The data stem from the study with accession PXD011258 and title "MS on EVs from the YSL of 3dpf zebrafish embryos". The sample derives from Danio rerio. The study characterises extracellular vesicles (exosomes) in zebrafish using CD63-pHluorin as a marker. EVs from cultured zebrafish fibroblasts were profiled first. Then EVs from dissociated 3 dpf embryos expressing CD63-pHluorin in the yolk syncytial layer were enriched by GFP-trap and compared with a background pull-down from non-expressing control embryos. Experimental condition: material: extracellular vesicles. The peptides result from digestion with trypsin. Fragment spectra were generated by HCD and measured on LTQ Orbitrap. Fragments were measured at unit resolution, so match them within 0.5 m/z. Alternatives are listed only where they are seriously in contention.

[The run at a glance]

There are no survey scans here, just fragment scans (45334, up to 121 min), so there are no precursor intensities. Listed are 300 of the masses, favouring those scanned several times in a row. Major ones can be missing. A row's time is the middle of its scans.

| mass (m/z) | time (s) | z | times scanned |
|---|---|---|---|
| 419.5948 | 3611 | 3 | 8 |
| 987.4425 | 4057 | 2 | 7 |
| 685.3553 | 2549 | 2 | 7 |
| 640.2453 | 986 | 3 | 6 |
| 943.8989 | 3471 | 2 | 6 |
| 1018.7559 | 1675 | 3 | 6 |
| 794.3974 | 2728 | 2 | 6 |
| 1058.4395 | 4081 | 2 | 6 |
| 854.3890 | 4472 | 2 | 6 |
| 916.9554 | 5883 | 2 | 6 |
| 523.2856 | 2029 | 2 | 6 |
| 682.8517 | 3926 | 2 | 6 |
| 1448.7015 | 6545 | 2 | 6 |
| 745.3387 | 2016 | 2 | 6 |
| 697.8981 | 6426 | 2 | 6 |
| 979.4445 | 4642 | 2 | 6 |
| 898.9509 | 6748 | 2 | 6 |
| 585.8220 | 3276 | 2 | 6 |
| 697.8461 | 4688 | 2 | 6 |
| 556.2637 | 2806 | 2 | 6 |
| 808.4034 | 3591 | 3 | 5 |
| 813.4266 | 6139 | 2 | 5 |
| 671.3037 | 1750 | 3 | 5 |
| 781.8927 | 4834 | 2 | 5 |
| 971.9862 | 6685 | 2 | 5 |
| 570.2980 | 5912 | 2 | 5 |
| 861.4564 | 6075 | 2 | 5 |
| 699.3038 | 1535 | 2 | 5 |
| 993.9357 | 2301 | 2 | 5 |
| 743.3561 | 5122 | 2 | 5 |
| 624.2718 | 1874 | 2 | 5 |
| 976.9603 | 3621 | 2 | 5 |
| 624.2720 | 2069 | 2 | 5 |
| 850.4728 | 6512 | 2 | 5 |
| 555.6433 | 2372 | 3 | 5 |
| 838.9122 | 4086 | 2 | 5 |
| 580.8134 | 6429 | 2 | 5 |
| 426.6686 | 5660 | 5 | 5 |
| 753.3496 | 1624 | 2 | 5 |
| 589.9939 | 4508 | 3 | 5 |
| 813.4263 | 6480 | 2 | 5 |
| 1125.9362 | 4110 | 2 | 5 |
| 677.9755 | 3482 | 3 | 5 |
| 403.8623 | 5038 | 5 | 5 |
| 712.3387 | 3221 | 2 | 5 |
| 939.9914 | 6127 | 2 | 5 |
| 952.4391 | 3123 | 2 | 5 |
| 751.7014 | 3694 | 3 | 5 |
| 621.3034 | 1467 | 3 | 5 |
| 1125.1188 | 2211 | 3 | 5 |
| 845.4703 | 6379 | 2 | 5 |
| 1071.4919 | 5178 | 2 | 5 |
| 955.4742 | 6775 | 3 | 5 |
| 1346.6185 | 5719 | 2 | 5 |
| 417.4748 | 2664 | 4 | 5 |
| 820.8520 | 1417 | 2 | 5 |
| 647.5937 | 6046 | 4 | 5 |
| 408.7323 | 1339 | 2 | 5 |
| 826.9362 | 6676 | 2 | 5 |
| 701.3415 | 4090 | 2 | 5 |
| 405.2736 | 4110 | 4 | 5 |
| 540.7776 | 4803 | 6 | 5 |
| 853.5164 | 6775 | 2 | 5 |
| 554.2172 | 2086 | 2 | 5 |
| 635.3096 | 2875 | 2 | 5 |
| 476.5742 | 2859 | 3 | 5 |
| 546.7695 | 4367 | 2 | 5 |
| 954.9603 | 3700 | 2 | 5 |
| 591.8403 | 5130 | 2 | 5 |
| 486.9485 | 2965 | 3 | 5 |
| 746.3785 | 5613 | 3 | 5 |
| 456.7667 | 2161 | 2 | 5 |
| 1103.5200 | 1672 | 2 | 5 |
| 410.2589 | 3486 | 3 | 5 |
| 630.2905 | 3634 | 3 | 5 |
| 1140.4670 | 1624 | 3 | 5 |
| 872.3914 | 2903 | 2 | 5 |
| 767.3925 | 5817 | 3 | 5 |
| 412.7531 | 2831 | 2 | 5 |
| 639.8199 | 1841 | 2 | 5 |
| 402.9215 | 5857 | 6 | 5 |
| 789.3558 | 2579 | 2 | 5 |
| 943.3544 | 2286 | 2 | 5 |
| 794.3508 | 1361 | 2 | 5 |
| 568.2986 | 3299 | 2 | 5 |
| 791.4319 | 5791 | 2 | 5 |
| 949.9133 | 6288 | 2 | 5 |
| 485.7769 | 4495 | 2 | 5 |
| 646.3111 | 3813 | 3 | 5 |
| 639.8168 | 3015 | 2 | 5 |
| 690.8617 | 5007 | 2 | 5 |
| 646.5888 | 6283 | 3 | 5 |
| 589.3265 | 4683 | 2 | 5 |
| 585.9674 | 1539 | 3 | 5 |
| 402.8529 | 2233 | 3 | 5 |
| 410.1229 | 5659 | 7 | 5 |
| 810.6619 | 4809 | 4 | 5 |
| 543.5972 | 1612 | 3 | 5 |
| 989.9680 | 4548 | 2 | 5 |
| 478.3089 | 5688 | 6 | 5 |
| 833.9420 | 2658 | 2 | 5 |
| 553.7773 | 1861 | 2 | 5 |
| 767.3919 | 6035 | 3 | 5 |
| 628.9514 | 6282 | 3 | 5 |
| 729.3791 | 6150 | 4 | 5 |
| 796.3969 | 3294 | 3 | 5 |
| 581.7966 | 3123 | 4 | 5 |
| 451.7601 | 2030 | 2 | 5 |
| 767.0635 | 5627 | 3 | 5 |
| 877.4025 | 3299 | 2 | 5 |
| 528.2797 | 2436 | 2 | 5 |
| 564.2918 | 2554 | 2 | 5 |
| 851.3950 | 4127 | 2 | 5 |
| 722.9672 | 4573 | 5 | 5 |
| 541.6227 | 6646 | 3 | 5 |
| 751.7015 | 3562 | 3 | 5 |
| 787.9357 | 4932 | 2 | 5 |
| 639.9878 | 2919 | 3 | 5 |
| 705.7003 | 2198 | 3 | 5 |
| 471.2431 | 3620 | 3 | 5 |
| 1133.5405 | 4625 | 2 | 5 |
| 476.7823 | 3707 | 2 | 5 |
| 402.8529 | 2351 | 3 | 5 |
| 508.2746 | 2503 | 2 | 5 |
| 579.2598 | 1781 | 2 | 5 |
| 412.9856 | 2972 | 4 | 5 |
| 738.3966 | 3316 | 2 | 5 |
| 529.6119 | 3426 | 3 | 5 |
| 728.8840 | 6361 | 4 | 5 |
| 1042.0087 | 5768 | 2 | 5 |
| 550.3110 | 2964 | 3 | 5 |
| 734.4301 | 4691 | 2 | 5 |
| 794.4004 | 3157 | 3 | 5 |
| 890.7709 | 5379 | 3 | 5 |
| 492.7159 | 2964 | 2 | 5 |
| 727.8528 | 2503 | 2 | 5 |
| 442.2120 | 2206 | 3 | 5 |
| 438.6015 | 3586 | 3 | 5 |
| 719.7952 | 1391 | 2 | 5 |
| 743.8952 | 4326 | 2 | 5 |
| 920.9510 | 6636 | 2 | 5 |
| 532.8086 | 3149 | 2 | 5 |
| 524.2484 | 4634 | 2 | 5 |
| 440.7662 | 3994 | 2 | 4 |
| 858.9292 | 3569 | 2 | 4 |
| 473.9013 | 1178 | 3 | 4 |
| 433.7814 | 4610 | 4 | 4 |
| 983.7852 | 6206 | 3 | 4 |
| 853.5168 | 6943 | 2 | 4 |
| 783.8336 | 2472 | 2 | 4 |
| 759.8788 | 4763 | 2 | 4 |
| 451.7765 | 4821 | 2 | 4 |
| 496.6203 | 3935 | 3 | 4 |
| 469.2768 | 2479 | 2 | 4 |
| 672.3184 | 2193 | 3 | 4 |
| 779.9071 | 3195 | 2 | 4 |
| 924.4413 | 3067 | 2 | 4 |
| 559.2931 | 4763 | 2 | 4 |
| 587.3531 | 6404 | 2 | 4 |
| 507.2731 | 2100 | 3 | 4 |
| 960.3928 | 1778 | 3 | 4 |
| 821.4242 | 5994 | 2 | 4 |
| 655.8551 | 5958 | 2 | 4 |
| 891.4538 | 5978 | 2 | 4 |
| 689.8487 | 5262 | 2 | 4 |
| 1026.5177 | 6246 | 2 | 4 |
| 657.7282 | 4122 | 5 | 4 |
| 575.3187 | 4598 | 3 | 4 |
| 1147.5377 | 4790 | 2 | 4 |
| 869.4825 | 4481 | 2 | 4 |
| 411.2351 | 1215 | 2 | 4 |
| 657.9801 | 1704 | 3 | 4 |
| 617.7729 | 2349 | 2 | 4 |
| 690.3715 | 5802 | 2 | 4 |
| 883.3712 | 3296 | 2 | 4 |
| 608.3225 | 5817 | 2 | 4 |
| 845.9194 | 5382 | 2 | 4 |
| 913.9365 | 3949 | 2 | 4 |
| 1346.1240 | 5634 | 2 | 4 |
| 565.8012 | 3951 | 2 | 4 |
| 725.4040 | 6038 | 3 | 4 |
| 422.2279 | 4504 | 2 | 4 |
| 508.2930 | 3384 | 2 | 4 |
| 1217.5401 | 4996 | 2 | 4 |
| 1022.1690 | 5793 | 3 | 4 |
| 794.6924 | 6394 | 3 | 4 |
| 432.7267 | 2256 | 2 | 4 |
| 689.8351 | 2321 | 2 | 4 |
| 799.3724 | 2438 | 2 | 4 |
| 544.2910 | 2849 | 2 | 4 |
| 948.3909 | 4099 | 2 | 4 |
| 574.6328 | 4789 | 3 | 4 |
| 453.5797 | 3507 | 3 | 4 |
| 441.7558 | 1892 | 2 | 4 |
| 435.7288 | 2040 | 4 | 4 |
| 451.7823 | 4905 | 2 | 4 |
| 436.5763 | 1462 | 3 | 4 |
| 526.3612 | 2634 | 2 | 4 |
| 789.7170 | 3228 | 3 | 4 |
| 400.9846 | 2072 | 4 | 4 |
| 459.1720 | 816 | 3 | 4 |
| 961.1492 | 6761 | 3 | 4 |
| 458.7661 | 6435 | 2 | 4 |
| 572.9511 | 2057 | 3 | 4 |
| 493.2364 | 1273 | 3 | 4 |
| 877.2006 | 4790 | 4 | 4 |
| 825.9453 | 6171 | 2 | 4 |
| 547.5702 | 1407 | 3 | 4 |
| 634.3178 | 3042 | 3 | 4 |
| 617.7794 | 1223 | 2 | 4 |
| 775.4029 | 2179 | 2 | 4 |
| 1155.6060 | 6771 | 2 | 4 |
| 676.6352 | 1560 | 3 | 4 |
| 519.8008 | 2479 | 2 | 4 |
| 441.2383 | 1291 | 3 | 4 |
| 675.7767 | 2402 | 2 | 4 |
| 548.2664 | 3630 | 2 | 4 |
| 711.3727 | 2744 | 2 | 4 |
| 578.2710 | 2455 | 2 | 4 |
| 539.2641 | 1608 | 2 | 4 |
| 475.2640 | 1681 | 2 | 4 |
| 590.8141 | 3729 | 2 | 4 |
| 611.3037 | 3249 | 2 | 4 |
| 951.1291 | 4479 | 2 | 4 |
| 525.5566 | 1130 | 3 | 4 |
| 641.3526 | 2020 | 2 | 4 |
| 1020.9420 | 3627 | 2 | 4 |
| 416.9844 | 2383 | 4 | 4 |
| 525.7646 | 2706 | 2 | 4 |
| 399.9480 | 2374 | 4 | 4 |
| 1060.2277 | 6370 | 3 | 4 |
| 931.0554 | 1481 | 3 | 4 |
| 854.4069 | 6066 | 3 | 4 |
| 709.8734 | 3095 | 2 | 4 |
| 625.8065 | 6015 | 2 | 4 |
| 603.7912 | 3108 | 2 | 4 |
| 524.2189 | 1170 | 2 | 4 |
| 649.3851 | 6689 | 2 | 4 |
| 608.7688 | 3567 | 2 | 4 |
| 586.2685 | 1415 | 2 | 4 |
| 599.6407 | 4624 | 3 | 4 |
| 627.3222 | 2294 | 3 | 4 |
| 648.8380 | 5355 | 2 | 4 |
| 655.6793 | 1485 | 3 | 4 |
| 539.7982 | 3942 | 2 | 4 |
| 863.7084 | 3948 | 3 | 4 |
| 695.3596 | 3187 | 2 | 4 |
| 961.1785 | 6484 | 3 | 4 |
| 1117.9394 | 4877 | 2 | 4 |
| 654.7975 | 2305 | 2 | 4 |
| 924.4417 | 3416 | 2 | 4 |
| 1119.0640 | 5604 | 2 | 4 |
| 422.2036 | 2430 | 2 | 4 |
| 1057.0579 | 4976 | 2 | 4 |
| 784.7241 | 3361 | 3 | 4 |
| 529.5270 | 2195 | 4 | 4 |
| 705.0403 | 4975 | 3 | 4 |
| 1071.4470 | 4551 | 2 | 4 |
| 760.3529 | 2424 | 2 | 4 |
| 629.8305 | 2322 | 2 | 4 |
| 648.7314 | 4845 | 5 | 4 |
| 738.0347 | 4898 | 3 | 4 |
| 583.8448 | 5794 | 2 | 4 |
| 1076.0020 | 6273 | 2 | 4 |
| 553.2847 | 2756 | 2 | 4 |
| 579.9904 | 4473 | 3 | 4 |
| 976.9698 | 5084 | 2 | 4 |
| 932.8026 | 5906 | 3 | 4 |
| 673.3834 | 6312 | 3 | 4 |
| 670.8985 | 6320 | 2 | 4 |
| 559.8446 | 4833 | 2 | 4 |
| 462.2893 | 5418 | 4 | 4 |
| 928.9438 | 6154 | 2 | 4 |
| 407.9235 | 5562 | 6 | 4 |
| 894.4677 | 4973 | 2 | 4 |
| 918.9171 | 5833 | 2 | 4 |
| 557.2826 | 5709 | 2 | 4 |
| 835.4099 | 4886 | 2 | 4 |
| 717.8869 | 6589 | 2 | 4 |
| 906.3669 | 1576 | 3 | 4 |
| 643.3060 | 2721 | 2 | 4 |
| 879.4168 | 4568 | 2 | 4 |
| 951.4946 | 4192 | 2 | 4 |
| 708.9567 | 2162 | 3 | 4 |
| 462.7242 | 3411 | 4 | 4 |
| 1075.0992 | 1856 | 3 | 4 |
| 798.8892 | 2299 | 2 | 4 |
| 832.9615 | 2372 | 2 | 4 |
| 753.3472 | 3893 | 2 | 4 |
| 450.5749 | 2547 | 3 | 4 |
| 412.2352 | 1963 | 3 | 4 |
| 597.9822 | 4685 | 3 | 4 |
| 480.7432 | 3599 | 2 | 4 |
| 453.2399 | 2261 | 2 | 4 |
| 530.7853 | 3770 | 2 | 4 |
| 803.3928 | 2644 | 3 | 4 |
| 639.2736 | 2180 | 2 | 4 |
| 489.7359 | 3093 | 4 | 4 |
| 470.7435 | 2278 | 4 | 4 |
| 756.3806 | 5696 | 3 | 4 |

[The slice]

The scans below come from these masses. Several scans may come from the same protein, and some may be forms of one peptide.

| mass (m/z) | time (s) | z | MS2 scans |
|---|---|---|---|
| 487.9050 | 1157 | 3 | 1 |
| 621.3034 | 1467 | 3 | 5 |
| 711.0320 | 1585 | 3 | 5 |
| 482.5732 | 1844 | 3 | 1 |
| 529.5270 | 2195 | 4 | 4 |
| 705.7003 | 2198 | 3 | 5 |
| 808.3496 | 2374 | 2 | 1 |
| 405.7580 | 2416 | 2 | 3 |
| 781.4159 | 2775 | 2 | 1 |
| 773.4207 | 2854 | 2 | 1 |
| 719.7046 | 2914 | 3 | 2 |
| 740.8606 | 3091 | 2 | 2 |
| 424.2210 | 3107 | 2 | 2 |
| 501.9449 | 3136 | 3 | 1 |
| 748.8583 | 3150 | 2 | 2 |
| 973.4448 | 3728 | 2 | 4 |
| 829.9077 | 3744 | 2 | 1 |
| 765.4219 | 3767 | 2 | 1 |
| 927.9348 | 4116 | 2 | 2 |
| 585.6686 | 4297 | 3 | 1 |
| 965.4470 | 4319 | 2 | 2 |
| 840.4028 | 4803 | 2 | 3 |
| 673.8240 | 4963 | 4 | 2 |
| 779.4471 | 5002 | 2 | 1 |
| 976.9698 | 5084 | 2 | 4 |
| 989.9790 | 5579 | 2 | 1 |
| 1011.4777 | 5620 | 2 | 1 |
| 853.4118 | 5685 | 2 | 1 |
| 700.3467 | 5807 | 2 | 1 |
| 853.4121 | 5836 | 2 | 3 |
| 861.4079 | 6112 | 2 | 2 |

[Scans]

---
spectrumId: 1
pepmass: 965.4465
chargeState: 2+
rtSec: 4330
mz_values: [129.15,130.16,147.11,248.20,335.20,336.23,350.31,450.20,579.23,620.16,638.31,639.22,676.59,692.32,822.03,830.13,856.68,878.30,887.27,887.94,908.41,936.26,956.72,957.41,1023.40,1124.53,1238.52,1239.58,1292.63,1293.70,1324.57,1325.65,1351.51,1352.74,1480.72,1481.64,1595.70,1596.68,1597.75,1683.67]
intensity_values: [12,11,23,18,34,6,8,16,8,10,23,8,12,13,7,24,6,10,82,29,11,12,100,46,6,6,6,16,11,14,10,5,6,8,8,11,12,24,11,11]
Peak assignments: y1-H2O at 129.15, y1 at 147.11, y2 at 248.20, y3 at 335.20, y4 at 450.20, y5 at 579.23, b5 at 638.31, b5 13C at 639.22, b11 2+ at 676.59, y6 at 692.32, y14 2+ at 830.13, y15 2+ at 887.27, prec-H2O 2+ at 956.72, prec-NH3 2+ at 957.41, b9 at 1124.53, b10 at 1238.52, y11 at 1292.63, b11 at 1351.51, b12 at 1480.72, b13 at 1595.70
Suggested sequence: (ac)-DNPLRPEEMNLEDSTK
Confidence in the match: 80%
Alternatives: another sequence or form [20%]
From: Calcium-transporting ATPase (atp2a1, Q642Z0), if the peptide is right

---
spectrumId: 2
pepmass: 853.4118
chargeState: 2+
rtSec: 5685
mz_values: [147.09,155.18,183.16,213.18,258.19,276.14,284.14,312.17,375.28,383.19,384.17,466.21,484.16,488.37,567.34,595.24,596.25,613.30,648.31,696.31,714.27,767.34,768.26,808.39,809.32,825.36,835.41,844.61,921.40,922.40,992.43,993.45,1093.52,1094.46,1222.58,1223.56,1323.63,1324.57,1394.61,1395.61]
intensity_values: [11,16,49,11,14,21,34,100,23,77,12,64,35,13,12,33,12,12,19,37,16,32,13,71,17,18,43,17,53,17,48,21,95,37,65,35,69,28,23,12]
Peak assignments: y1 at 147.09, a2 at 155.18, b2 at 183.16, y2-H2O at 258.19, y2 at 276.14, a3 at 284.14, b3 at 312.17, y3 at 375.28, b4 at 383.19, b4 13C at 384.17, b5-H2O at 466.21, b5 at 484.16, y4 at 488.37, b6-H2O at 595.24, b6-H2O 13C at 596.25, b6 at 613.30, y5 at 648.31, b7-H2O at 696.31, b7 at 714.27, b8-H2O at 767.34, b8-H2O 13C at 768.26, y6 at 808.39, y6 13C at 809.32, prec-H2O 2+ at 844.61, y7 at 921.40, y7 13C at 922.40, y8 at 992.43, y8 13C at 993.45, y9 at 1093.52, y9 13C at 1094.46, y10 at 1222.58, y10 13C at 1223.56, y11 at 1323.63, y11 13C at 1324.57, y12 at 1394.61, y12 13C at 1395.61
Suggested sequence: (+26)-VGEATETALC(cam)C(cam)LVEK
Confidence in the match: 85%
Alternatives: another sequence or form [15%]
From: Calcium-transporting ATPase (atp2a1, Q642Z0)

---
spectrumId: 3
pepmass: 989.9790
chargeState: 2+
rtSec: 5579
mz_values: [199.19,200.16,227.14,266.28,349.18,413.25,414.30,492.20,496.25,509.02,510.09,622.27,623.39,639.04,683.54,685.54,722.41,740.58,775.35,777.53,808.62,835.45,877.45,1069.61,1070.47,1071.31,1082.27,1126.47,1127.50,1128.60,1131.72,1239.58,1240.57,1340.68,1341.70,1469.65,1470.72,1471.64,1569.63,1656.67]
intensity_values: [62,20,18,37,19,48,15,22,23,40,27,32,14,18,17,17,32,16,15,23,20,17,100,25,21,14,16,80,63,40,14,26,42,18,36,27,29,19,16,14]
Peak assignments: a2 at 199.19, b2 at 227.14, y3 at 349.18, y4-NH3 or b5-H2O at 492.20, y4 at 509.02, y5 at 622.27, y5 13C at 623.39, b7-H2O at 722.41, b8-H2O at 835.45, y9 at 1069.61, y10 at 1126.47, y10 13C at 1127.50, y11 at 1239.58, b12-H2O at 1240.57, y12 at 1340.68, y13 at 1469.65, b14 at 1470.72, b14 13C at 1471.64
Suggested sequence: (+26)-SLPSVETLGC(cam)TSVIC(cam)SDK
Confidence in the match: 55%
Alternatives: another sequence or form [45%]
From: Calcium-transporting ATPase (atp2a1, Q642Z0), if the peptide is right

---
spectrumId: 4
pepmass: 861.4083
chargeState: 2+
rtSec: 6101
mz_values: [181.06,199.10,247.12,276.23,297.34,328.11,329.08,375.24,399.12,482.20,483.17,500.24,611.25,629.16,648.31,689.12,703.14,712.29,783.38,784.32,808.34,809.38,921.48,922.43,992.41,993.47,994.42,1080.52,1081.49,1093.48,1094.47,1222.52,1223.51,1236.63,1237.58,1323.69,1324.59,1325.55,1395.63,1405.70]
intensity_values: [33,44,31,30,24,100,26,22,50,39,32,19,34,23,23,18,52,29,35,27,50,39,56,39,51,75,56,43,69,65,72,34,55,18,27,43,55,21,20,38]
Relative to scan 2, this peptide measures about 15.99 Da heavier. Recurring here: scan 2's y3, y5, y6, y7, y8, y9, y10 and y11. Moved by the same mass: scan 2's b2 to 199.10, b3 to 328.11, b4 to 399.12, b5 to 500.24, b6 to 629.16.
Peak assignments: b2-H2O at 181.06, b2 at 199.10, y2 at 276.23, b3 at 328.11, y3 at 375.24, b4 at 399.12, b5-H2O at 482.20, b5 at 500.24, b6-H2O at 611.25, b6 at 629.16, y5 at 648.31, b7-H2O at 712.29, y6 at 808.34, y7 at 921.48, y7 13C at 922.43, y8 at 992.41, y9 at 1093.48, y10 at 1222.52, y11 at 1323.69
Suggested sequence: (ac)-VGEATETALC(cam)C(cam)LVEK
Confidence in the match: 75%
Alternatives: another sequence or form [25%]
From: Calcium-transporting ATPase (atp2a1, Q642Z0), if the peptide is right

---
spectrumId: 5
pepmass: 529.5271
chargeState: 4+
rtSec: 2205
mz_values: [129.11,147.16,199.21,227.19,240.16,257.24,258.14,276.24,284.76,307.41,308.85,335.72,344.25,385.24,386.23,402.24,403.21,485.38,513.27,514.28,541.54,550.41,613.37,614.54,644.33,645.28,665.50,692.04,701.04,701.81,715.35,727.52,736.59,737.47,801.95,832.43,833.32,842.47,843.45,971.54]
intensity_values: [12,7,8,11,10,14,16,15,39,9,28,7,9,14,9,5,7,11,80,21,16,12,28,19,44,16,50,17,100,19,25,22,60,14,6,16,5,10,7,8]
Peak assignments: y1-H2O at 129.11, y1 at 147.16, b4 2+ or y2-H2O at 257.24, y2-NH3 at 258.14, y5 2+ at 307.41, b3 at 385.24, y3 at 403.21, b4 at 513.27, b4 13C at 514.28, y9-H2O 2+ at 541.54, y9 2+ at 550.41, y5 at 613.37, b5 at 644.33, b5 13C at 645.28, y11 2+ at 665.50, y12 2+ at 701.04, b6 at 715.35, y13-H2O 2+ at 727.52, y13 2+ at 736.59, y14 2+ at 801.95, y7 at 842.47, y8 at 971.54
Suggested sequence: IRDQMAATEQEKTPLQQK
Confidence in the match: 99%
Alternatives: none
From: Calcium-transporting ATPase (atp2a1, Q642Z0)

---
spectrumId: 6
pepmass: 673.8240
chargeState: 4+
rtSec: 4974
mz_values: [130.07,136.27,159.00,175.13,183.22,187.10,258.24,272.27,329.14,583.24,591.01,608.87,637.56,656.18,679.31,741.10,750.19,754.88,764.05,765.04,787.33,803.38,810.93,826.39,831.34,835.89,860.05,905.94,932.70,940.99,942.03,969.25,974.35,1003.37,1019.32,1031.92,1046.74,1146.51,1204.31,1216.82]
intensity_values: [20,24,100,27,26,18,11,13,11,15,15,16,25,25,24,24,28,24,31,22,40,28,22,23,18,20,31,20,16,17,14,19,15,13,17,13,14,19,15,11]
Peak assignments: no ion series assigned
Suggested sequence: none found

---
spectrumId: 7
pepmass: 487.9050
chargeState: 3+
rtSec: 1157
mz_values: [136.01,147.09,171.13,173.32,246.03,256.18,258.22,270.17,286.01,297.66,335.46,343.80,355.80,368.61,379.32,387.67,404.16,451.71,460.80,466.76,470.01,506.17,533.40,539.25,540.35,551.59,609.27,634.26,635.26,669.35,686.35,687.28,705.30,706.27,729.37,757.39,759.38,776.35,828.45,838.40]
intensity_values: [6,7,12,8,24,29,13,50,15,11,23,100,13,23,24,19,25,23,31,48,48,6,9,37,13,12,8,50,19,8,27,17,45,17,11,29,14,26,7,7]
Peak assignments: y1 at 147.09, b4 2+ at 270.17, b5 2+ at 343.80, b6 2+ at 379.32, y3 at 404.16, b4 at 539.25, b4 13C at 540.35, y5 at 634.26, y5 13C at 635.26, b5-NH3 at 669.35, b5 at 686.35, y6 at 705.30, y6 13C at 706.27, b6 at 757.39, y7 at 776.35, b7 at 828.45
Suggested sequence: (+26)-IRDQM(ox)AATEQEK
Confidence in the match: 85%
Alternatives: another sequence or form [15%]
From: Calcium-transporting ATPase (atp2a1, Q642Z0)

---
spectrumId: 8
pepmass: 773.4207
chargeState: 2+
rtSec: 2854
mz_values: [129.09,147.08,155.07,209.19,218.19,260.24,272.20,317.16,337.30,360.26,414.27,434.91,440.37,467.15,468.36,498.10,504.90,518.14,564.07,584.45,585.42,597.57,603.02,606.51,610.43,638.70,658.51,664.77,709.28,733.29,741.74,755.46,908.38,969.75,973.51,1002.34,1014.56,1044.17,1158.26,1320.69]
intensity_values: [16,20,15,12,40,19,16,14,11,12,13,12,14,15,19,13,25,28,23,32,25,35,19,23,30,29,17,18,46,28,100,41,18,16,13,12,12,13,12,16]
Peak assignments: y1-H2O at 129.09, y1 at 147.08, b1 at 155.07, b2-NH3 at 209.19, y2 at 218.19, y3 at 317.16, b3-H2O at 337.30, a4 at 440.37, b4 at 468.36, a6 at 610.43, b7 at 709.28, y10 at 908.38, y14 at 1320.69
Suggested sequence: (+26)-KAEIGIAM(ox)GSGTAVAK
Confidence in the match: 85%
Alternatives: another sequence or form [15%]
From: Calcium-transporting ATPase (atp2a1, Q642Z0)

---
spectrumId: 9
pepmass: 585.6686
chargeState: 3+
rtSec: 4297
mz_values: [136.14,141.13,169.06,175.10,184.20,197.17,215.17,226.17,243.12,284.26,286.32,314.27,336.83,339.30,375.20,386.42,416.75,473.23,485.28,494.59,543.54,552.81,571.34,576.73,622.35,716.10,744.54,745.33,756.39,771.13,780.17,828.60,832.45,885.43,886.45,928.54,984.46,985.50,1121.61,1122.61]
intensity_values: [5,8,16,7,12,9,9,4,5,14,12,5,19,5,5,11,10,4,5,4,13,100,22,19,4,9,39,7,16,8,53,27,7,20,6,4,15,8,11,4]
Peak assignments: a2 at 169.06, y1 at 175.10, b2 at 197.17, y5 2+ at 286.32, y3 at 375.20, b8 2+ at 386.42, y16 3+ at 552.81, y5 at 571.34, y13 2+ at 716.10, y14 2+ at 744.54, y7 at 756.39, y15-H2O 2+ at 771.13, y15 2+ at 780.17, y16 2+ at 828.60, y8 at 885.43, y8 13C at 886.45, y9 at 984.46, y9 13C at 985.50, y10 at 1121.61, y10 13C at 1122.61
Suggested sequence: VPAGPLVHVEGQPVSIR
Confidence in the match: 99%
Alternatives: none
From: Prostaglandin F2 receptor negative regulator (ptgfrna, A0ACD6B654)

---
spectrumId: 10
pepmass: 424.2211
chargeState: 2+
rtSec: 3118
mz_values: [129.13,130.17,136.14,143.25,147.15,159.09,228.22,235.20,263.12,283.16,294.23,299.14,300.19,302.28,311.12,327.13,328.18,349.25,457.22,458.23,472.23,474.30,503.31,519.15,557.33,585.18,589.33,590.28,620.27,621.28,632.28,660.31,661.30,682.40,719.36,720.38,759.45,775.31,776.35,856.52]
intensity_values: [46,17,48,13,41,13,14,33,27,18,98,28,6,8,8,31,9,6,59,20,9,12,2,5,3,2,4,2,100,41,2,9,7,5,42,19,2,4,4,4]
Peak assignments: b2 at 129.13, immonium Y at 136.14, y1 at 147.15, b3 at 228.22, y2 at 294.23, y3 at 457.22, y3 13C at 458.23, y4 at 620.27, y4 13C at 621.28, y5 at 719.36, y5 13C at 720.38
Suggested sequence: GAVYYFK
Confidence in the match: 98%
Alternatives: none
From: Calcium-transporting ATPase (atp2a1, Q642Z0)

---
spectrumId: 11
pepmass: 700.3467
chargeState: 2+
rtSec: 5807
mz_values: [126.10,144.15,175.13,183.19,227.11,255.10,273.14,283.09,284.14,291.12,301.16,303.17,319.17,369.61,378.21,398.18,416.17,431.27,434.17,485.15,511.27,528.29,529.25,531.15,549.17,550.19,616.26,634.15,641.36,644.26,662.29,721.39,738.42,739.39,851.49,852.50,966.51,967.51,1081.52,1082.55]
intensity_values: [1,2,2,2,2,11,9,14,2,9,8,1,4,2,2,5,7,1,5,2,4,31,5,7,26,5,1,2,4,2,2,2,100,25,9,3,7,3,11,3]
Peak assignments: a1 at 144.15, y1 at 175.13, a2 at 291.12, b2-H2O at 301.16, y2 at 303.17, b2 at 319.17, b3-H2O at 416.17, y3 at 431.27, b3 at 434.17, y4-NH3 at 511.27, y4 at 528.29, y4 13C at 529.25, b4-H2O at 531.15, b4 at 549.17, b4 13C at 550.19, y5 at 641.36, b5-H2O at 644.26, b5 at 662.29, y6-NH3 at 721.39, y6 at 738.42, y6 13C at 739.39, y7 at 851.49, y7 13C at 852.50, y8 at 966.51, y8 13C at 967.51, y9 at 1081.52, y9 13C at 1082.55
Suggested sequence: (ac)-EFDDLPLPQQR
Confidence in the match: 70%
Alternatives: another sequence or form [30%]
From: Calcium-transporting ATPase (atp2a1, Q642Z0), if the peptide is right

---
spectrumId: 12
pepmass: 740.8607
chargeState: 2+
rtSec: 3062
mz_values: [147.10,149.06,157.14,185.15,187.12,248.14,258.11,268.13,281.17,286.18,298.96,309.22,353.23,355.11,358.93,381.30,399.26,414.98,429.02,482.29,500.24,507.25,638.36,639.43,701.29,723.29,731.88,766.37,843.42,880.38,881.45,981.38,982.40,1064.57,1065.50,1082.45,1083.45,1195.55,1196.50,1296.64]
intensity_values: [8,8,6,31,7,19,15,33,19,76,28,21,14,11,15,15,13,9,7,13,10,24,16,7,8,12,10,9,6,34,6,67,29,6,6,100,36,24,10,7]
Peak assignments: y1 at 147.10, a2 at 157.14, b2 at 185.15, y2 at 248.14, a3 at 258.11, b3-H2O at 268.13, b3 at 286.18, b4-H2O at 381.30, b4 at 399.26, b5-H2O at 482.29, b5 at 500.24, y4 at 507.25, y5 at 638.36, y5 13C at 639.43, prec-H2O 2+ at 731.88, y6 at 766.37, b8 at 843.42, y7 at 880.38, y7 13C at 881.45, y8 at 981.38, y8 13C at 982.40, y9-H2O at 1064.57, y9-NH3 at 1065.50, y9 at 1082.45, y9 13C at 1083.45, y10 at 1195.55, y10 13C at 1196.50, y11 at 1296.64
Suggested sequence: (+26)-TGTLTTNQMC(cam)VTK
Confidence in the match: 85%
Alternatives: another sequence or form [15%]
From: Calcium-transporting ATPase (atp2a1, Q642Z0)

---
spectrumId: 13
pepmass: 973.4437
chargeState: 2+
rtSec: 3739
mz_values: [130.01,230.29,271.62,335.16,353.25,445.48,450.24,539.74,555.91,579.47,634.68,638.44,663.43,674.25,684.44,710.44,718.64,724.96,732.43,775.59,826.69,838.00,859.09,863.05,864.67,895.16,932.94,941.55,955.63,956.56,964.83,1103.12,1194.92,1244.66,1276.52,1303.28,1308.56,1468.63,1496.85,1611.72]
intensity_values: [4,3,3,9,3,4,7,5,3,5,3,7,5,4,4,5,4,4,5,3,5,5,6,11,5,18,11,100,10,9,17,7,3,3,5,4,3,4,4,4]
Peak assignments: y2-H2O at 230.29, y3 at 335.16, y4 at 450.24, y5 at 579.47, b5 at 638.44, y6-H2O at 674.25, b11 2+ at 684.44, b6-NH3 at 718.64, y14 2+ at 838.00, b7 at 864.67, y15 2+ at 895.16, prec-H2O 2+ at 964.83, y11 at 1308.56, b12 at 1496.85, b13 at 1611.72
Suggested sequence: (ac)-DNPLRPEEM(ox)NLEDSTK
Confidence in the match: 85%
Alternatives: another sequence or form [15%]
From: Calcium-transporting ATPase (atp2a1, Q642Z0)

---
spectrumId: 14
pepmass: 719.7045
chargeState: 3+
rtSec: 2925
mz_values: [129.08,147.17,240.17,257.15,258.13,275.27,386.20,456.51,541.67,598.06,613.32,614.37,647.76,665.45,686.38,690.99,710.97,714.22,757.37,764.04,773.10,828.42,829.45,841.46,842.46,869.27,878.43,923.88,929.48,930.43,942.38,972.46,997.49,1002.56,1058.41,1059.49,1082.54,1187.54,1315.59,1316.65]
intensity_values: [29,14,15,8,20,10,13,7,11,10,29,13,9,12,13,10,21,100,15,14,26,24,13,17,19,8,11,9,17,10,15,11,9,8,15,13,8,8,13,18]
Against scan 5, the neutral mass is about 42.01 Da heavier. The peaks in common include scan 5's y1, y5, y7 and y11 2+. Shifted by that mass: scan 5's b5 to 686.38, b6 to 757.37.
Peak assignments: y1-H2O at 129.08, y1 at 147.17, y2-H2O at 257.15, y2-NH3 at 258.13, y2 at 275.27, y3-NH3 at 386.20, y5 at 613.32, y5 13C at 614.37, y11 2+ at 665.45, b5 at 686.38, b6 at 757.37, b13-H2O 2+ at 764.04, b13 2+ at 773.10, b7 at 828.42, b7 13C at 829.45, y7 at 842.46, b15 2+ at 878.43, y16 2+ at 923.88, b8 at 929.48, b8 13C at 930.43, b16 2+ at 942.38, b17-NH3 2+ or b17-H2O 2+ at 997.49, b9 at 1058.41, y9-NH3 at 1082.54, b11 at 1315.59
Suggested sequence: (ac)-IRDQMAATEQEKTPLQQK
Confidence in the match: 70%
Alternatives: another sequence or form [30%]
From: Calcium-transporting ATPase (atp2a1, Q642Z0), if the peptide is right

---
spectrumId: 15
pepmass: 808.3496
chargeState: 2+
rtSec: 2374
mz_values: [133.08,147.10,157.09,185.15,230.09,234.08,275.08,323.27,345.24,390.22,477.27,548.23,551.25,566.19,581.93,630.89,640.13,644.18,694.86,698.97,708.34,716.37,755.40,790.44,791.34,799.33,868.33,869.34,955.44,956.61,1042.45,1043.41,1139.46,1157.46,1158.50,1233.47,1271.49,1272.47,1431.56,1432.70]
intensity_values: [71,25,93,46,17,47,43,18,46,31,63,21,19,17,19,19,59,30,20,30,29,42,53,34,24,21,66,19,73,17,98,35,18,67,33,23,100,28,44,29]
Peak assignments: y1 at 147.10, a2 at 157.09, b2 at 185.15, y2 at 234.08, b3 at 345.24, y4 at 477.27, y5 at 640.13, b6-NH3 at 644.18, y12 2+ at 716.37, y6 at 755.40, prec-H2O 2+ at 799.33, y7 at 868.33, y7 13C at 869.34, y8 at 955.44, y8 13C at 956.61, y9 at 1042.45, y9 13C at 1043.41, b10 at 1139.46, y10 at 1157.46, y10 13C at 1158.50, y11 at 1271.49, y11 13C at 1272.47, y12 at 1431.56, y12 13C at 1432.70
Suggested sequence: ALC(cam)NDSSLDYNESK
Confidence in the match: 99%
Alternatives: none
From: Calcium-transporting ATPase (atp2a1, Q642Z0)

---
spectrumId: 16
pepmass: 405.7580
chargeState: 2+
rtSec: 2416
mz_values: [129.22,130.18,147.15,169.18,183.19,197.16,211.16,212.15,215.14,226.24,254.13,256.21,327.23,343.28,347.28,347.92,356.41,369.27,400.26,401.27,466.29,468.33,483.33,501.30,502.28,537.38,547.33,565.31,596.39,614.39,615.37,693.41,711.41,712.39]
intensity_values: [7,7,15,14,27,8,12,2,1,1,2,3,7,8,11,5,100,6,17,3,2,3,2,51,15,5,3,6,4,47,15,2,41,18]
Peak assignments: y1-H2O at 129.22, y1 at 147.15, a2 at 169.18, b2 at 197.16, y3 at 343.28, y7-H2O 2+ at 347.28, y7 2+ at 356.41, y4 at 400.26, y4 13C at 401.27, b5 at 468.33, y5-H2O at 483.33, y5 at 501.30, y5 13C at 502.28, a6 at 537.38, b6-H2O at 547.33, b6 at 565.31, y6-H2O at 596.39, y6 at 614.39, y6 13C at 615.37, y7-H2O at 693.41, y7 at 711.41, y7 13C at 712.39
Suggested sequence: VPLTGPVK
Confidence in the match: 98%
Alternatives: none
From: Calcium-transporting ATPase (atp2a1, Q642Z0)

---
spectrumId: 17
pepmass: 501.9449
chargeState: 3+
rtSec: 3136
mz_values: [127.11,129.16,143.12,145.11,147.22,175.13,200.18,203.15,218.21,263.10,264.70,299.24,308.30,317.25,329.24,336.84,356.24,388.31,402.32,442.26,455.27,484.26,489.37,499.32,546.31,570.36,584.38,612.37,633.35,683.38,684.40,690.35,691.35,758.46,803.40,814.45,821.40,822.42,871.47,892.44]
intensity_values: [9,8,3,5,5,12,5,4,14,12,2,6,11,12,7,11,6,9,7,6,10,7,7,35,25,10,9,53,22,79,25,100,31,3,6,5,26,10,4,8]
Compared with scan 8, the neutral mass is about 42.01 Da lighter. The peaks in common include scan 8's y1, y2 and y3.
Peak assignments: y1-H2O at 129.16, y1 at 147.22, y2 at 218.21, y3-H2O at 299.24, y3 at 317.25, b3 at 329.24, y8-H2O 2+ at 336.84, y4 at 388.31, y9-H2O 2+ at 402.32, b4 at 442.26, y5 at 489.37, b5 at 499.32, y6 at 546.31, a6 at 584.38, b6 at 612.37, y7 at 633.35, b7 at 683.38, b7 13C at 684.40, y8 at 690.35, y8 13C at 691.35, y9-H2O at 803.40, b8 at 814.45, y9 at 821.40, y9 13C at 822.42, b9 at 871.47, y10 at 892.44
Suggested sequence: KAEIGIAMGSGTAVAK
Confidence in the match: 99%
Alternatives: none
From: Calcium-transporting ATPase (atp2a1, Q642Z0)

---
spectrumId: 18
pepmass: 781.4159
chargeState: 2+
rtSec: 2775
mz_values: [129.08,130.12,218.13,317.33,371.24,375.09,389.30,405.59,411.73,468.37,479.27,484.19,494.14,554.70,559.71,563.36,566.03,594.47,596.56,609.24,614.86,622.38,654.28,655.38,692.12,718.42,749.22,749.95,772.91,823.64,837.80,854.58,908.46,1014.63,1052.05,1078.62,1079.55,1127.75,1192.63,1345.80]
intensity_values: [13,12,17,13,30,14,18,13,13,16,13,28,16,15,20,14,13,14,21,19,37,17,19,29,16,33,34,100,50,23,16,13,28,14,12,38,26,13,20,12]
Peak assignments: no ion series assigned
Suggested sequence: unassigned

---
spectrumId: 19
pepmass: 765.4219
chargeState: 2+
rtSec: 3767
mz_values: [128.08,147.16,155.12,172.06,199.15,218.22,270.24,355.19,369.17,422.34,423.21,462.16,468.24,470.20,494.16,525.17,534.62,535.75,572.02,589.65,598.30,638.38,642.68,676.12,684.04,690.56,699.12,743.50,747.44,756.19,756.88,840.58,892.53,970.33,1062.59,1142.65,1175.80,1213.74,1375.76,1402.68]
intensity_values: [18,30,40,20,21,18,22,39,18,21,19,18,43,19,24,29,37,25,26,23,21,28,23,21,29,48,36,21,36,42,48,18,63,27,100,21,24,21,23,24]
Relative to scan 8, the neutral mass is about 16.00 Da lighter. Recurring here: scan 8's b1, b4, y1 and y2. Moved by the same mass: that scan's y10 to 892.53.
Peak assignments: y1 at 147.16, b1 at 155.12, y2 at 218.22, b3 at 355.19, b4 at 468.24, b12 2+ at 572.02, b6 at 638.38, y8 at 690.56, prec-H2O 2+ at 756.88, b8 at 840.58, y10 at 892.53, y12 at 1062.59, b12 at 1142.65, y13 at 1175.80, b13 at 1213.74, y15 at 1375.76
Suggested sequence: (+26)-KAEIGIAMGSGTAVAK
Confidence in the match: 90%
Alternatives: none
From: Calcium-transporting ATPase (atp2a1, Q642Z0)

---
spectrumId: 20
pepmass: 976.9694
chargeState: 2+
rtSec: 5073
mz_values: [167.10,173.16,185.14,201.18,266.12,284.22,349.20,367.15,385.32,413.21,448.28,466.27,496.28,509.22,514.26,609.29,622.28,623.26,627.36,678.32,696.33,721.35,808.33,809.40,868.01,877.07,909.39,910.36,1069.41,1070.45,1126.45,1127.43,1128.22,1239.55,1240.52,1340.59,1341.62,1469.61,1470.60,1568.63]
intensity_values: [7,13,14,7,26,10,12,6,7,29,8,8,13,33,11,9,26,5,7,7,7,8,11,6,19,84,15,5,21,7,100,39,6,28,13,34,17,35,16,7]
Peak assignments: a2 at 173.16, b2 at 201.18, y3 at 349.20, b4-H2O at 367.15, b4 at 385.32, b5-H2O at 466.27, y4 at 509.22, y5 at 622.28, y5 13C at 623.26, b7-H2O at 696.33, y6 at 721.35, y7 at 808.33, y16-H2O 2+ at 868.01, y16 2+ at 877.07, y8 at 909.39, y8 13C at 910.36, y9 at 1069.41, y9 13C at 1070.45, y10 at 1126.45, y10 13C at 1127.43, y11 at 1239.55, y11 13C at 1240.52, y12 at 1340.59, y12 13C at 1341.62, y13 at 1469.61, y13 13C at 1470.60, y14 at 1568.63
Suggested sequence: SLPSVETLGC(cam)TSVIC(cam)SDK
Confidence in the match: 99%
Alternatives: none
From: Calcium-transporting ATPase (atp2a1, Q642Z0)

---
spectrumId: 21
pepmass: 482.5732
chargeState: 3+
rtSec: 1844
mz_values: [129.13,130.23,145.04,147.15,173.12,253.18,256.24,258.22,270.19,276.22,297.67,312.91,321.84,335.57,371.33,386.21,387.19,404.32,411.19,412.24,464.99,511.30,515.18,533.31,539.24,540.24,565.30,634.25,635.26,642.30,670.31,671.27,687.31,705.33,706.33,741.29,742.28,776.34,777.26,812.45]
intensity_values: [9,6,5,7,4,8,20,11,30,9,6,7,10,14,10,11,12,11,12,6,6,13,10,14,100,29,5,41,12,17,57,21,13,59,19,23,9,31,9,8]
Compared with scan 7, the neutral mass is about 16.00 Da lighter. Shared peaks include that scan's b4, b4 2+, y1, y3, y5, y6 and y7. Moved by the same mass, divided by the ion's charge: that scan's b5 to 670.31, b5 2+ to 335.57, b6 to 741.29, b6 2+ to 371.33, b7 to 812.45.
Peak assignments: y1-H2O at 129.13, y1 at 147.15, b4 2+ at 270.19, y2 at 276.22, b5 2+ at 335.57, b6 2+ at 371.33, y3-H2O at 386.21, y3-NH3 at 387.19, y3 at 404.32, b3 at 411.19, a4 at 511.30, y4-H2O at 515.18, y4 at 533.31, b4 at 539.24, b4 13C at 540.24, y5 at 634.25, y5 13C at 635.26, b5 at 670.31, b5 13C at 671.27, y6-H2O at 687.31, y6 at 705.33, y6 13C at 706.33, b6 at 741.29, b6 13C at 742.28, y7 at 776.34, y7 13C at 777.26, b7 at 812.45
Suggested sequence: (+26)-IRDQMAATEQEK
Confidence in the match: 85%
Alternatives: another sequence or form [15%]
From: Calcium-transporting ATPase (atp2a1, Q642Z0)

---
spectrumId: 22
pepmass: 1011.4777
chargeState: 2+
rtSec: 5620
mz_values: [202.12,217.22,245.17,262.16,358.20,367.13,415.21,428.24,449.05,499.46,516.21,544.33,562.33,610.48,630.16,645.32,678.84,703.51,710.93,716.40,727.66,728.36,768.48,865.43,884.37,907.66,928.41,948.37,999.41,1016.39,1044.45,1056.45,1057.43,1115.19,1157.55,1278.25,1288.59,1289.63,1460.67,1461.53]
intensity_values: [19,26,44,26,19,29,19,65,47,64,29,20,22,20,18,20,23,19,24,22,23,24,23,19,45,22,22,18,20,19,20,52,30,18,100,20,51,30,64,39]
Peak assignments: y4 at 428.24, b4 at 449.05, y5 at 499.46, b5-H2O at 544.33, b5 at 562.33, b7-H2O at 716.40, y7 at 728.36, b8 at 865.43, y9 at 884.37, b9-H2O at 948.37, y10 at 999.41, y11 at 1056.45, y11 13C at 1057.43, y12 at 1157.55, y13 at 1288.59, y13 13C at 1289.63, y15 at 1460.67, y15 13C at 1461.53
Suggested sequence: GFDEITAMTGDGVNDAPALK
Confidence in the match: 99%
Alternatives: none
From: Calcium-transporting ATPase (atp2a1, Q642Z0)

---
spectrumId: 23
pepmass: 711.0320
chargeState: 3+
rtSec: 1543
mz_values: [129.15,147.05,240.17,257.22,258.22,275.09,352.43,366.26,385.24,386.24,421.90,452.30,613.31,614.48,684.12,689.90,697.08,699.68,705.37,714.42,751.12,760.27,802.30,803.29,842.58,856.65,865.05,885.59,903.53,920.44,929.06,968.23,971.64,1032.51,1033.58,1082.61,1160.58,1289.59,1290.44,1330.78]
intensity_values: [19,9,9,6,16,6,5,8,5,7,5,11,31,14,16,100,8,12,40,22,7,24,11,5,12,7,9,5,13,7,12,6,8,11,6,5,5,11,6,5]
Compared with scan 5, the neutral mass is about 15.99 Da heavier. Shared peaks include scan 5's y1, y5, y7 and y8.
Peak assignments: y1-H2O at 129.15, y1 at 147.05, y2-NH3 at 258.22, y2 at 275.09, b6 2+ at 366.26, y3-NH3 at 386.24, y7 2+ at 421.90, b8 2+ at 452.30, y5 at 613.31, y5 13C at 614.48, prec-H2O 3+ at 705.37, y6 at 714.42, b13-H2O 2+ at 751.12, b13 2+ at 760.27, b7 at 802.30, b7 13C at 803.29, y7 at 842.58, b15 2+ or y15-H2O 2+ at 865.05, b8-H2O at 885.59, b8 at 903.53, b16 2+ at 929.06, y8 at 971.64, b9 at 1032.51, b9 13C at 1033.58, y9-NH3 at 1082.61, b10 at 1160.58, b11 at 1289.59, b11 13C at 1290.44
Suggested sequence: IRDQM(ox)AATEQEKTPLQQK
Confidence in the match: 99%
Alternatives: none
From: Calcium-transporting ATPase (atp2a1, Q642Z0)

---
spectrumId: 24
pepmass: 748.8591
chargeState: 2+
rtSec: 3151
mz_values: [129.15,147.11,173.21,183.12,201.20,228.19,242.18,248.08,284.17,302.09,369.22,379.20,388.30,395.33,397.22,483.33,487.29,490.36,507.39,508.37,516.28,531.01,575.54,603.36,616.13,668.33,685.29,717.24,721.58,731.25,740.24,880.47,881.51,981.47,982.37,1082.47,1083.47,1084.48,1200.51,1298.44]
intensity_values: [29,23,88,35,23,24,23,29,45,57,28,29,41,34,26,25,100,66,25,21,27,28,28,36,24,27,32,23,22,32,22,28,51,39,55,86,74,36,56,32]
Against scan 12, this peptide measures about 16.00 Da heavier. Recurring here: that scan's y1, y2, y4, y7, y8 and y9. Moved by the same mass: scan 12's b2 to 201.20, b3 to 302.09, b5 to 516.28.
Peak assignments: y1-H2O at 129.15, y1 at 147.11, a2 at 173.21, b2-H2O at 183.12, b2 at 201.20, y2 at 248.08, b3-H2O at 284.17, b3 at 302.09, b4-H2O at 397.22, y4 at 507.39, b5 at 516.28, y12-H2O 2+ at 668.33, b7 at 731.25, y7 at 880.47, y8 at 981.47, y9 at 1082.47, y9 13C at 1083.47
Suggested sequence: (ac)-TGTLTTNQMC(cam)VTK
Confidence in the match: 85%
Alternatives: another sequence or form [15%]
From: Calcium-transporting ATPase (atp2a1, Q642Z0)

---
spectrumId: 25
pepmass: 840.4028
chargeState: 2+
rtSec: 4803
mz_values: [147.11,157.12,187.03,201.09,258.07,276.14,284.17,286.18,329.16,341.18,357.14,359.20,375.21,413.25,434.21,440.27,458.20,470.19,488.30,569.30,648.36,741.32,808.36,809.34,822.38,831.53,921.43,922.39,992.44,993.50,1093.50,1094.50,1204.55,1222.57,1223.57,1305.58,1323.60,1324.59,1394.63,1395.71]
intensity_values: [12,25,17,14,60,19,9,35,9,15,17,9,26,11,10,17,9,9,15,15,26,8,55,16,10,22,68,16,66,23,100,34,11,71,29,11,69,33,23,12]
Compared with scan 2, the neutral mass is about 26.02 Da lighter. Recurring here: scan 2's y5, y6, y7, y8, y9, y10, y11 and y12. Shifted by that mass: that scan's b2 to 157.12, b3 to 286.18, b4 to 357.14, b5 to 458.20.
Peak assignments: y1 at 147.11, b2 at 157.12, a3 at 258.07, y2 at 276.14, b3 at 286.18, a4 at 329.16, b4 at 357.14, y3 at 375.21, b5-H2O at 440.27, b5 at 458.20, y4-H2O at 470.19, y4 at 488.30, b6-H2O at 569.30, y5 at 648.36, b8-H2O at 741.32, y6 at 808.36, y6 13C at 809.34, prec-H2O 2+ at 831.53, y7 at 921.43, y7 13C at 922.39, y8 at 992.44, y8 13C at 993.50, y9 at 1093.50, y9 13C at 1094.50, y10-H2O at 1204.55, y10 at 1222.57, y10 13C at 1223.57, b12 at 1305.58, y11 at 1323.60, y11 13C at 1324.59, y12 at 1394.63, y12 13C at 1395.71
Suggested sequence: VGEATETALC(cam)C(cam)LVEK
Confidence in the match: 99%
Alternatives: none
From: Calcium-transporting ATPase (atp2a1, Q642Z0)

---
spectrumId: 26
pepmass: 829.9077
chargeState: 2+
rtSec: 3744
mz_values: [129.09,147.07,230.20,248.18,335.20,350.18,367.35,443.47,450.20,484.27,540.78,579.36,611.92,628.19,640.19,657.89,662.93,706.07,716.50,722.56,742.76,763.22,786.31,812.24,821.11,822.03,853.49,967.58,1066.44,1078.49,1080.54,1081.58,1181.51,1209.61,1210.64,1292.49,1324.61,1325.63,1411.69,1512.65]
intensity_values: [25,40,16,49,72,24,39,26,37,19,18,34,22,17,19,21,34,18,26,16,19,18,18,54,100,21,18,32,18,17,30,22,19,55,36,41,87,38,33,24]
Against scan 13, the neutral mass is about 287.07 Da lighter. The peaks in common include scan 13's y3, y4 and y5. Shifted by that mass, divided by the ion's charge: that scan's b11 2+ to 540.78 (b9 2+ here), b12 to 1209.61 (b10 here), b13 to 1324.61 (b11 here).
Peak assignments: y1-H2O at 129.09, y1 at 147.07, y2-H2O at 230.20, y2 at 248.18, y3 at 335.20, b3-NH3 at 350.18, b3 at 367.35, y4 at 450.20, b8 2+ at 484.27, b9 2+ at 540.78, y5 at 579.36, b11 2+ at 662.93, b6 at 722.56, prec-H2O 2+ at 821.11, b7 at 853.49, b8 at 967.58, y9 at 1066.44, b9 at 1080.54, b9 13C at 1081.58, a10 at 1181.51, b10 at 1209.61, b10 13C at 1210.64, y11 at 1292.49, b11 at 1324.61, b11 13C at 1325.63, b12 at 1411.69, b13 at 1512.65
Suggested sequence: PLRPEEMNLEDSTK
Confidence in the match: 99%
Alternatives: none
From: Calcium-transporting ATPase (atp2a1, Q642Z0)

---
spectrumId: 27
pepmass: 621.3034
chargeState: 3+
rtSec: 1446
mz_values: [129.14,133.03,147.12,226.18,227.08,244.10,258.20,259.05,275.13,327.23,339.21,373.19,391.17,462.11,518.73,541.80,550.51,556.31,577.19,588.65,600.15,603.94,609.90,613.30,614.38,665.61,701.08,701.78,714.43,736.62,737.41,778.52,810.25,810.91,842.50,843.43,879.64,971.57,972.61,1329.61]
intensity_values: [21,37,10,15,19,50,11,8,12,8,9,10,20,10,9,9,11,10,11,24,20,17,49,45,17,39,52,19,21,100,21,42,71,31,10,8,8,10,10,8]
Against scan 23, the neutral mass is about 269.19 Da lighter. Shared peaks include that scan's y1, y2, y5, y6, y7 and y8.
Peak assignments: y1-H2O at 129.14, y1 at 147.12, b2-H2O at 226.18, b2-NH3 at 227.08, b2 at 244.10, y2-NH3 or b5-H2O 2+ at 258.20, y2 at 275.13, b3 at 391.17, b4 at 462.11, y9 2+ at 550.51, y5 at 613.30, y5 13C at 614.38, y11 2+ at 665.61, y12 2+ at 701.08, y6 at 714.43, y13 2+ at 736.62, y14 2+ at 810.25, y7 at 842.50, y8 at 971.57, y11 at 1329.61
Suggested sequence: DQM(ox)AATEQEKTPLQQK
Confidence in the match: 99%
Alternatives: none
From: Calcium-transporting ATPase (atp2a1, Q642Z0)

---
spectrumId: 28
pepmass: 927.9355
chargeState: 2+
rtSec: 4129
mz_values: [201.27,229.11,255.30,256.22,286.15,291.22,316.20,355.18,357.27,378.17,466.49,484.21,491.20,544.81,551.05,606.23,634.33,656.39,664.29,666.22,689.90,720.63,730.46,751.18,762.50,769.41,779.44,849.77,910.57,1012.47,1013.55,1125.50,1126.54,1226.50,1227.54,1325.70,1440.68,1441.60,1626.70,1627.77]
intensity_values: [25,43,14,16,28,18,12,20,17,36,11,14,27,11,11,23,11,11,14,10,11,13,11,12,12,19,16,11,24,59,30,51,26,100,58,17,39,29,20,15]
Peak assignments: a2 at 201.27, b2 at 229.11, b3 at 286.15, y3 at 291.22, y4 at 378.17, y5 at 491.20, y6 at 606.23, b7 at 730.46, y7 at 769.41, y9 at 1012.47, y9 13C at 1013.55, y10 at 1125.50, y10 13C at 1126.54, y11 at 1226.50, y11 13C at 1227.54, y12 at 1325.70, y13 at 1440.68, y13 13C at 1441.60, y15 at 1626.70, y15 13C at 1627.77
Suggested sequence: VEGES(fo)VTLDQYDISGSK
Confidence in the match: 85%
Alternatives: another sequence or form [15%]
From: Calcium-transporting ATPase (atp2a1, Q642Z0)

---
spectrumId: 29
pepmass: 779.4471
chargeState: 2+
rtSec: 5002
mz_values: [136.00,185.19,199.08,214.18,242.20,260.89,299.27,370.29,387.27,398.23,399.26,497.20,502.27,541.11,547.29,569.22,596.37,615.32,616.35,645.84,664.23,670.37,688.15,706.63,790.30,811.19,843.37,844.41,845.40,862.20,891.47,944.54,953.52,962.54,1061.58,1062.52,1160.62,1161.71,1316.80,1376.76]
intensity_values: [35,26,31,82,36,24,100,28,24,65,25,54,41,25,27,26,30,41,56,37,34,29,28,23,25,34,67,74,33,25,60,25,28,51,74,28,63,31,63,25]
Peak assignments: a2 at 214.18, b2 at 242.20, b3 or y3-H2O at 299.27, a4 at 370.29, b4 at 398.23, b5 at 497.20, y5 at 547.29, b6 at 596.37, y6-H2O at 616.35, y15-H2O 2+ at 706.63, y8 at 790.30, y9 at 891.47, y10-H2O at 944.54, y10 at 962.54, y11 at 1061.58, y11 13C at 1062.52, y12 at 1160.62, y12 13C at 1161.71, y14 at 1316.80
Suggested sequence: (cam)-AIGVVVATGVSTEIGK
Confidence in the match: 70%
Alternatives: another sequence or form [30%]
From: Calcium-transporting ATPase (atp2a1, Q642Z0), if the peptide is right

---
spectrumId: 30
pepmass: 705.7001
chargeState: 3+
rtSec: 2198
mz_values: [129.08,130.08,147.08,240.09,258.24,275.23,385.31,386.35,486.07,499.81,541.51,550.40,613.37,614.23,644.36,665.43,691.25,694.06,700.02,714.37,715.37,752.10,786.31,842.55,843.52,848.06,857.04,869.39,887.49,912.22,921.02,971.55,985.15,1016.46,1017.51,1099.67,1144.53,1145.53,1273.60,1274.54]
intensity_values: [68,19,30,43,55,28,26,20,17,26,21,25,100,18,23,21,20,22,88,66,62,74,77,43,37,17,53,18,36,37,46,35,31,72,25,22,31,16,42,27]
Same neutral mass as scan 5, in a different charge state and at about the same time. The peaks in common include scan 5's b5, y1, y5, y7, y8, y9 2+ and y11 2+.
Peak assignments: y1-H2O at 129.08, y1 at 147.08, y2 at 275.23, b3 or y3-H2O at 385.31, b9-H2O 2+ at 499.81, y9-H2O 2+ at 541.51, y9 2+ at 550.40, y5 at 613.37, y5 13C at 614.23, b5 at 644.36, y11 2+ at 665.43, prec-H2O 3+ at 700.02, y6 at 714.37, b13 2+ at 752.10, b7 at 786.31, y7 at 842.55, b15-H2O 2+ at 848.06, b15 2+ at 857.04, b8-H2O at 869.39, b8 at 887.49, b16 2+ at 921.02, y8 at 971.55, b17 2+ at 985.15, b9 at 1016.46, b9 13C at 1017.51, y9 at 1099.67, b10 at 1144.53, b10 13C at 1145.53, b11 at 1273.60, b11 13C at 1274.54
Suggested sequence: IRDQMAATEQEKTPLQQK
Confidence in the match: 99%
Alternatives: none
From: Calcium-transporting ATPase (atp2a1, Q642Z0)

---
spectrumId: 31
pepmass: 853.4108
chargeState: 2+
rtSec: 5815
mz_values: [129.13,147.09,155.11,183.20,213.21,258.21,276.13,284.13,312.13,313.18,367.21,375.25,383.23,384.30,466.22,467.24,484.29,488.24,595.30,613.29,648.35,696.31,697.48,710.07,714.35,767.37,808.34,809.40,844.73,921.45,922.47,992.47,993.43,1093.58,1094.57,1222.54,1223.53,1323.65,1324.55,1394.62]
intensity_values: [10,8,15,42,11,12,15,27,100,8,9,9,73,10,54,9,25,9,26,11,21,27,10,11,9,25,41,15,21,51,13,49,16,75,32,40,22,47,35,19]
Same precursor as scan 2, but 2 min later. Recurring here: that scan's y5, y6, y7, y8, y9, y10, y11 and y12.
Peak assignments: y1-H2O at 129.13, y1 at 147.09, a2 at 155.11, b2 at 183.20, y2-H2O at 258.21, y2 at 276.13, a3 at 284.13, b3 at 312.13, y3 at 375.25, b4 at 383.23, b4 13C at 384.30, b5-H2O at 466.22, b5-H2O 13C at 467.24, b5 at 484.29, y4 at 488.24, b6-H2O at 595.30, b6 at 613.29, y5 at 648.35, b7-H2O at 696.31, b7-H2O 13C at 697.48, b7 at 714.35, b8-H2O at 767.37, y6 at 808.34, y6 13C at 809.40, prec-H2O 2+ at 844.73, y7 at 921.45, y7 13C at 922.47, y8 at 992.47, y8 13C at 993.43, y9 at 1093.58, y9 13C at 1094.57, y10 at 1222.54, y10 13C at 1223.53, y11 at 1323.65, y11 13C at 1324.55, y12 at 1394.62
Suggested sequence: (+26)-VGEATETALC(cam)C(cam)LVEK
Confidence in the match: 85%
Alternatives: another sequence or form [15%]
From: Calcium-transporting ATPase (atp2a1, Q642Z0)

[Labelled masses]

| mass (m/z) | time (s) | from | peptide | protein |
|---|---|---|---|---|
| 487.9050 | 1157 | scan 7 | (+26)-IRDQM(ox)AATEQEK | atp2a1 |
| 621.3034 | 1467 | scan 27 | DQM(ox)AATEQEKTPLQQK | atp2a1 |
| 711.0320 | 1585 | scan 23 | IRDQM(ox)AATEQEKTPLQQK | atp2a1 |
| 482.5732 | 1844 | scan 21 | (+26)-IRDQMAATEQEK | atp2a1 |
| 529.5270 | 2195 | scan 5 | IRDQMAATEQEKTPLQQK | atp2a1 |
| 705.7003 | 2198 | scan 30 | IRDQMAATEQEKTPLQQK | atp2a1 |
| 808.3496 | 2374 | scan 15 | ALC(cam)NDSSLDYNESK | atp2a1 |
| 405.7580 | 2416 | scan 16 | VPLTGPVK | atp2a1 |
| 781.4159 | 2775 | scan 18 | no label | - |
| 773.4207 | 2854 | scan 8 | (+26)-KAEIGIAM(ox)GSGTAVAK | atp2a1 |
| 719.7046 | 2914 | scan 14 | (ac)-IRDQMAATEQEKTPLQQK (uncertain) | atp2a1, if the peptide is right |
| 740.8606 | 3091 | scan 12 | (+26)-TGTLTTNQMC(cam)VTK | atp2a1 |
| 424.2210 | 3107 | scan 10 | GAVYYFK | atp2a1 |
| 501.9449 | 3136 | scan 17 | KAEIGIAMGSGTAVAK | atp2a1 |
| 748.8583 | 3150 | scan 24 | (ac)-TGTLTTNQMC(cam)VTK | atp2a1 |
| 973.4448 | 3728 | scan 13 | (ac)-DNPLRPEEM(ox)NLEDSTK | atp2a1 |
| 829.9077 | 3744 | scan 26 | PLRPEEMNLEDSTK | atp2a1 |
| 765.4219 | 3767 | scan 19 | (+26)-KAEIGIAMGSGTAVAK | atp2a1 |
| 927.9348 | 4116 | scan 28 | VEGES(fo)VTLDQYDISGSK | atp2a1 |
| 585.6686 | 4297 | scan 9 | VPAGPLVHVEGQPVSIR | ptgfrna |
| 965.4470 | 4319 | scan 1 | (ac)-DNPLRPEEMNLEDSTK (uncertain) | atp2a1, if the peptide is right |
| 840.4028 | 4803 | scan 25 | VGEATETALC(cam)C(cam)LVEK | atp2a1 |
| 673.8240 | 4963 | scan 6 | no label | - |
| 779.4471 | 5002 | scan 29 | (cam)-AIGVVVATGVSTEIGK (uncertain) | atp2a1, if the peptide is right |
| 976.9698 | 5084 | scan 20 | SLPSVETLGC(cam)TSVIC(cam)SDK | atp2a1 |
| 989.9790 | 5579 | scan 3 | (+26)-SLPSVETLGC(cam)TSVIC(cam)SDK (uncertain) | atp2a1, if the peptide is right |
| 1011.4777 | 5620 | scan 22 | GFDEITAMTGDGVNDAPALK | atp2a1 |
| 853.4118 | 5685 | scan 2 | (+26)-VGEATETALC(cam)C(cam)LVEK | atp2a1 |
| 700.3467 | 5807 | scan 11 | (ac)-EFDDLPLPQQR (uncertain) | atp2a1, if the peptide is right |
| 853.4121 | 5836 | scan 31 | (+26)-VGEATETALC(cam)C(cam)LVEK | atp2a1 |
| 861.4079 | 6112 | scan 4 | (ac)-VGEATETALC(cam)C(cam)LVEK (uncertain) | atp2a1, if the peptide is right |

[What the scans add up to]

- Scans 2, 5, 7, 8, 10, 12, 13, 15, 16, 17, 19, 20, 21, 22, 23, 24, 25, 26, 27, 28, 30 and 31: 14 peptides of Calcium-transporting ATPase (atp2a1, Q642Z0). These scans cover residues 235-252, 291-297, 335-365, 372-388, 418-431, 437-451, 535-542, 568-583 and 693-728 of its 994 residues. Scans 1, 3, 4, 11, 14 and 29 may belong here too.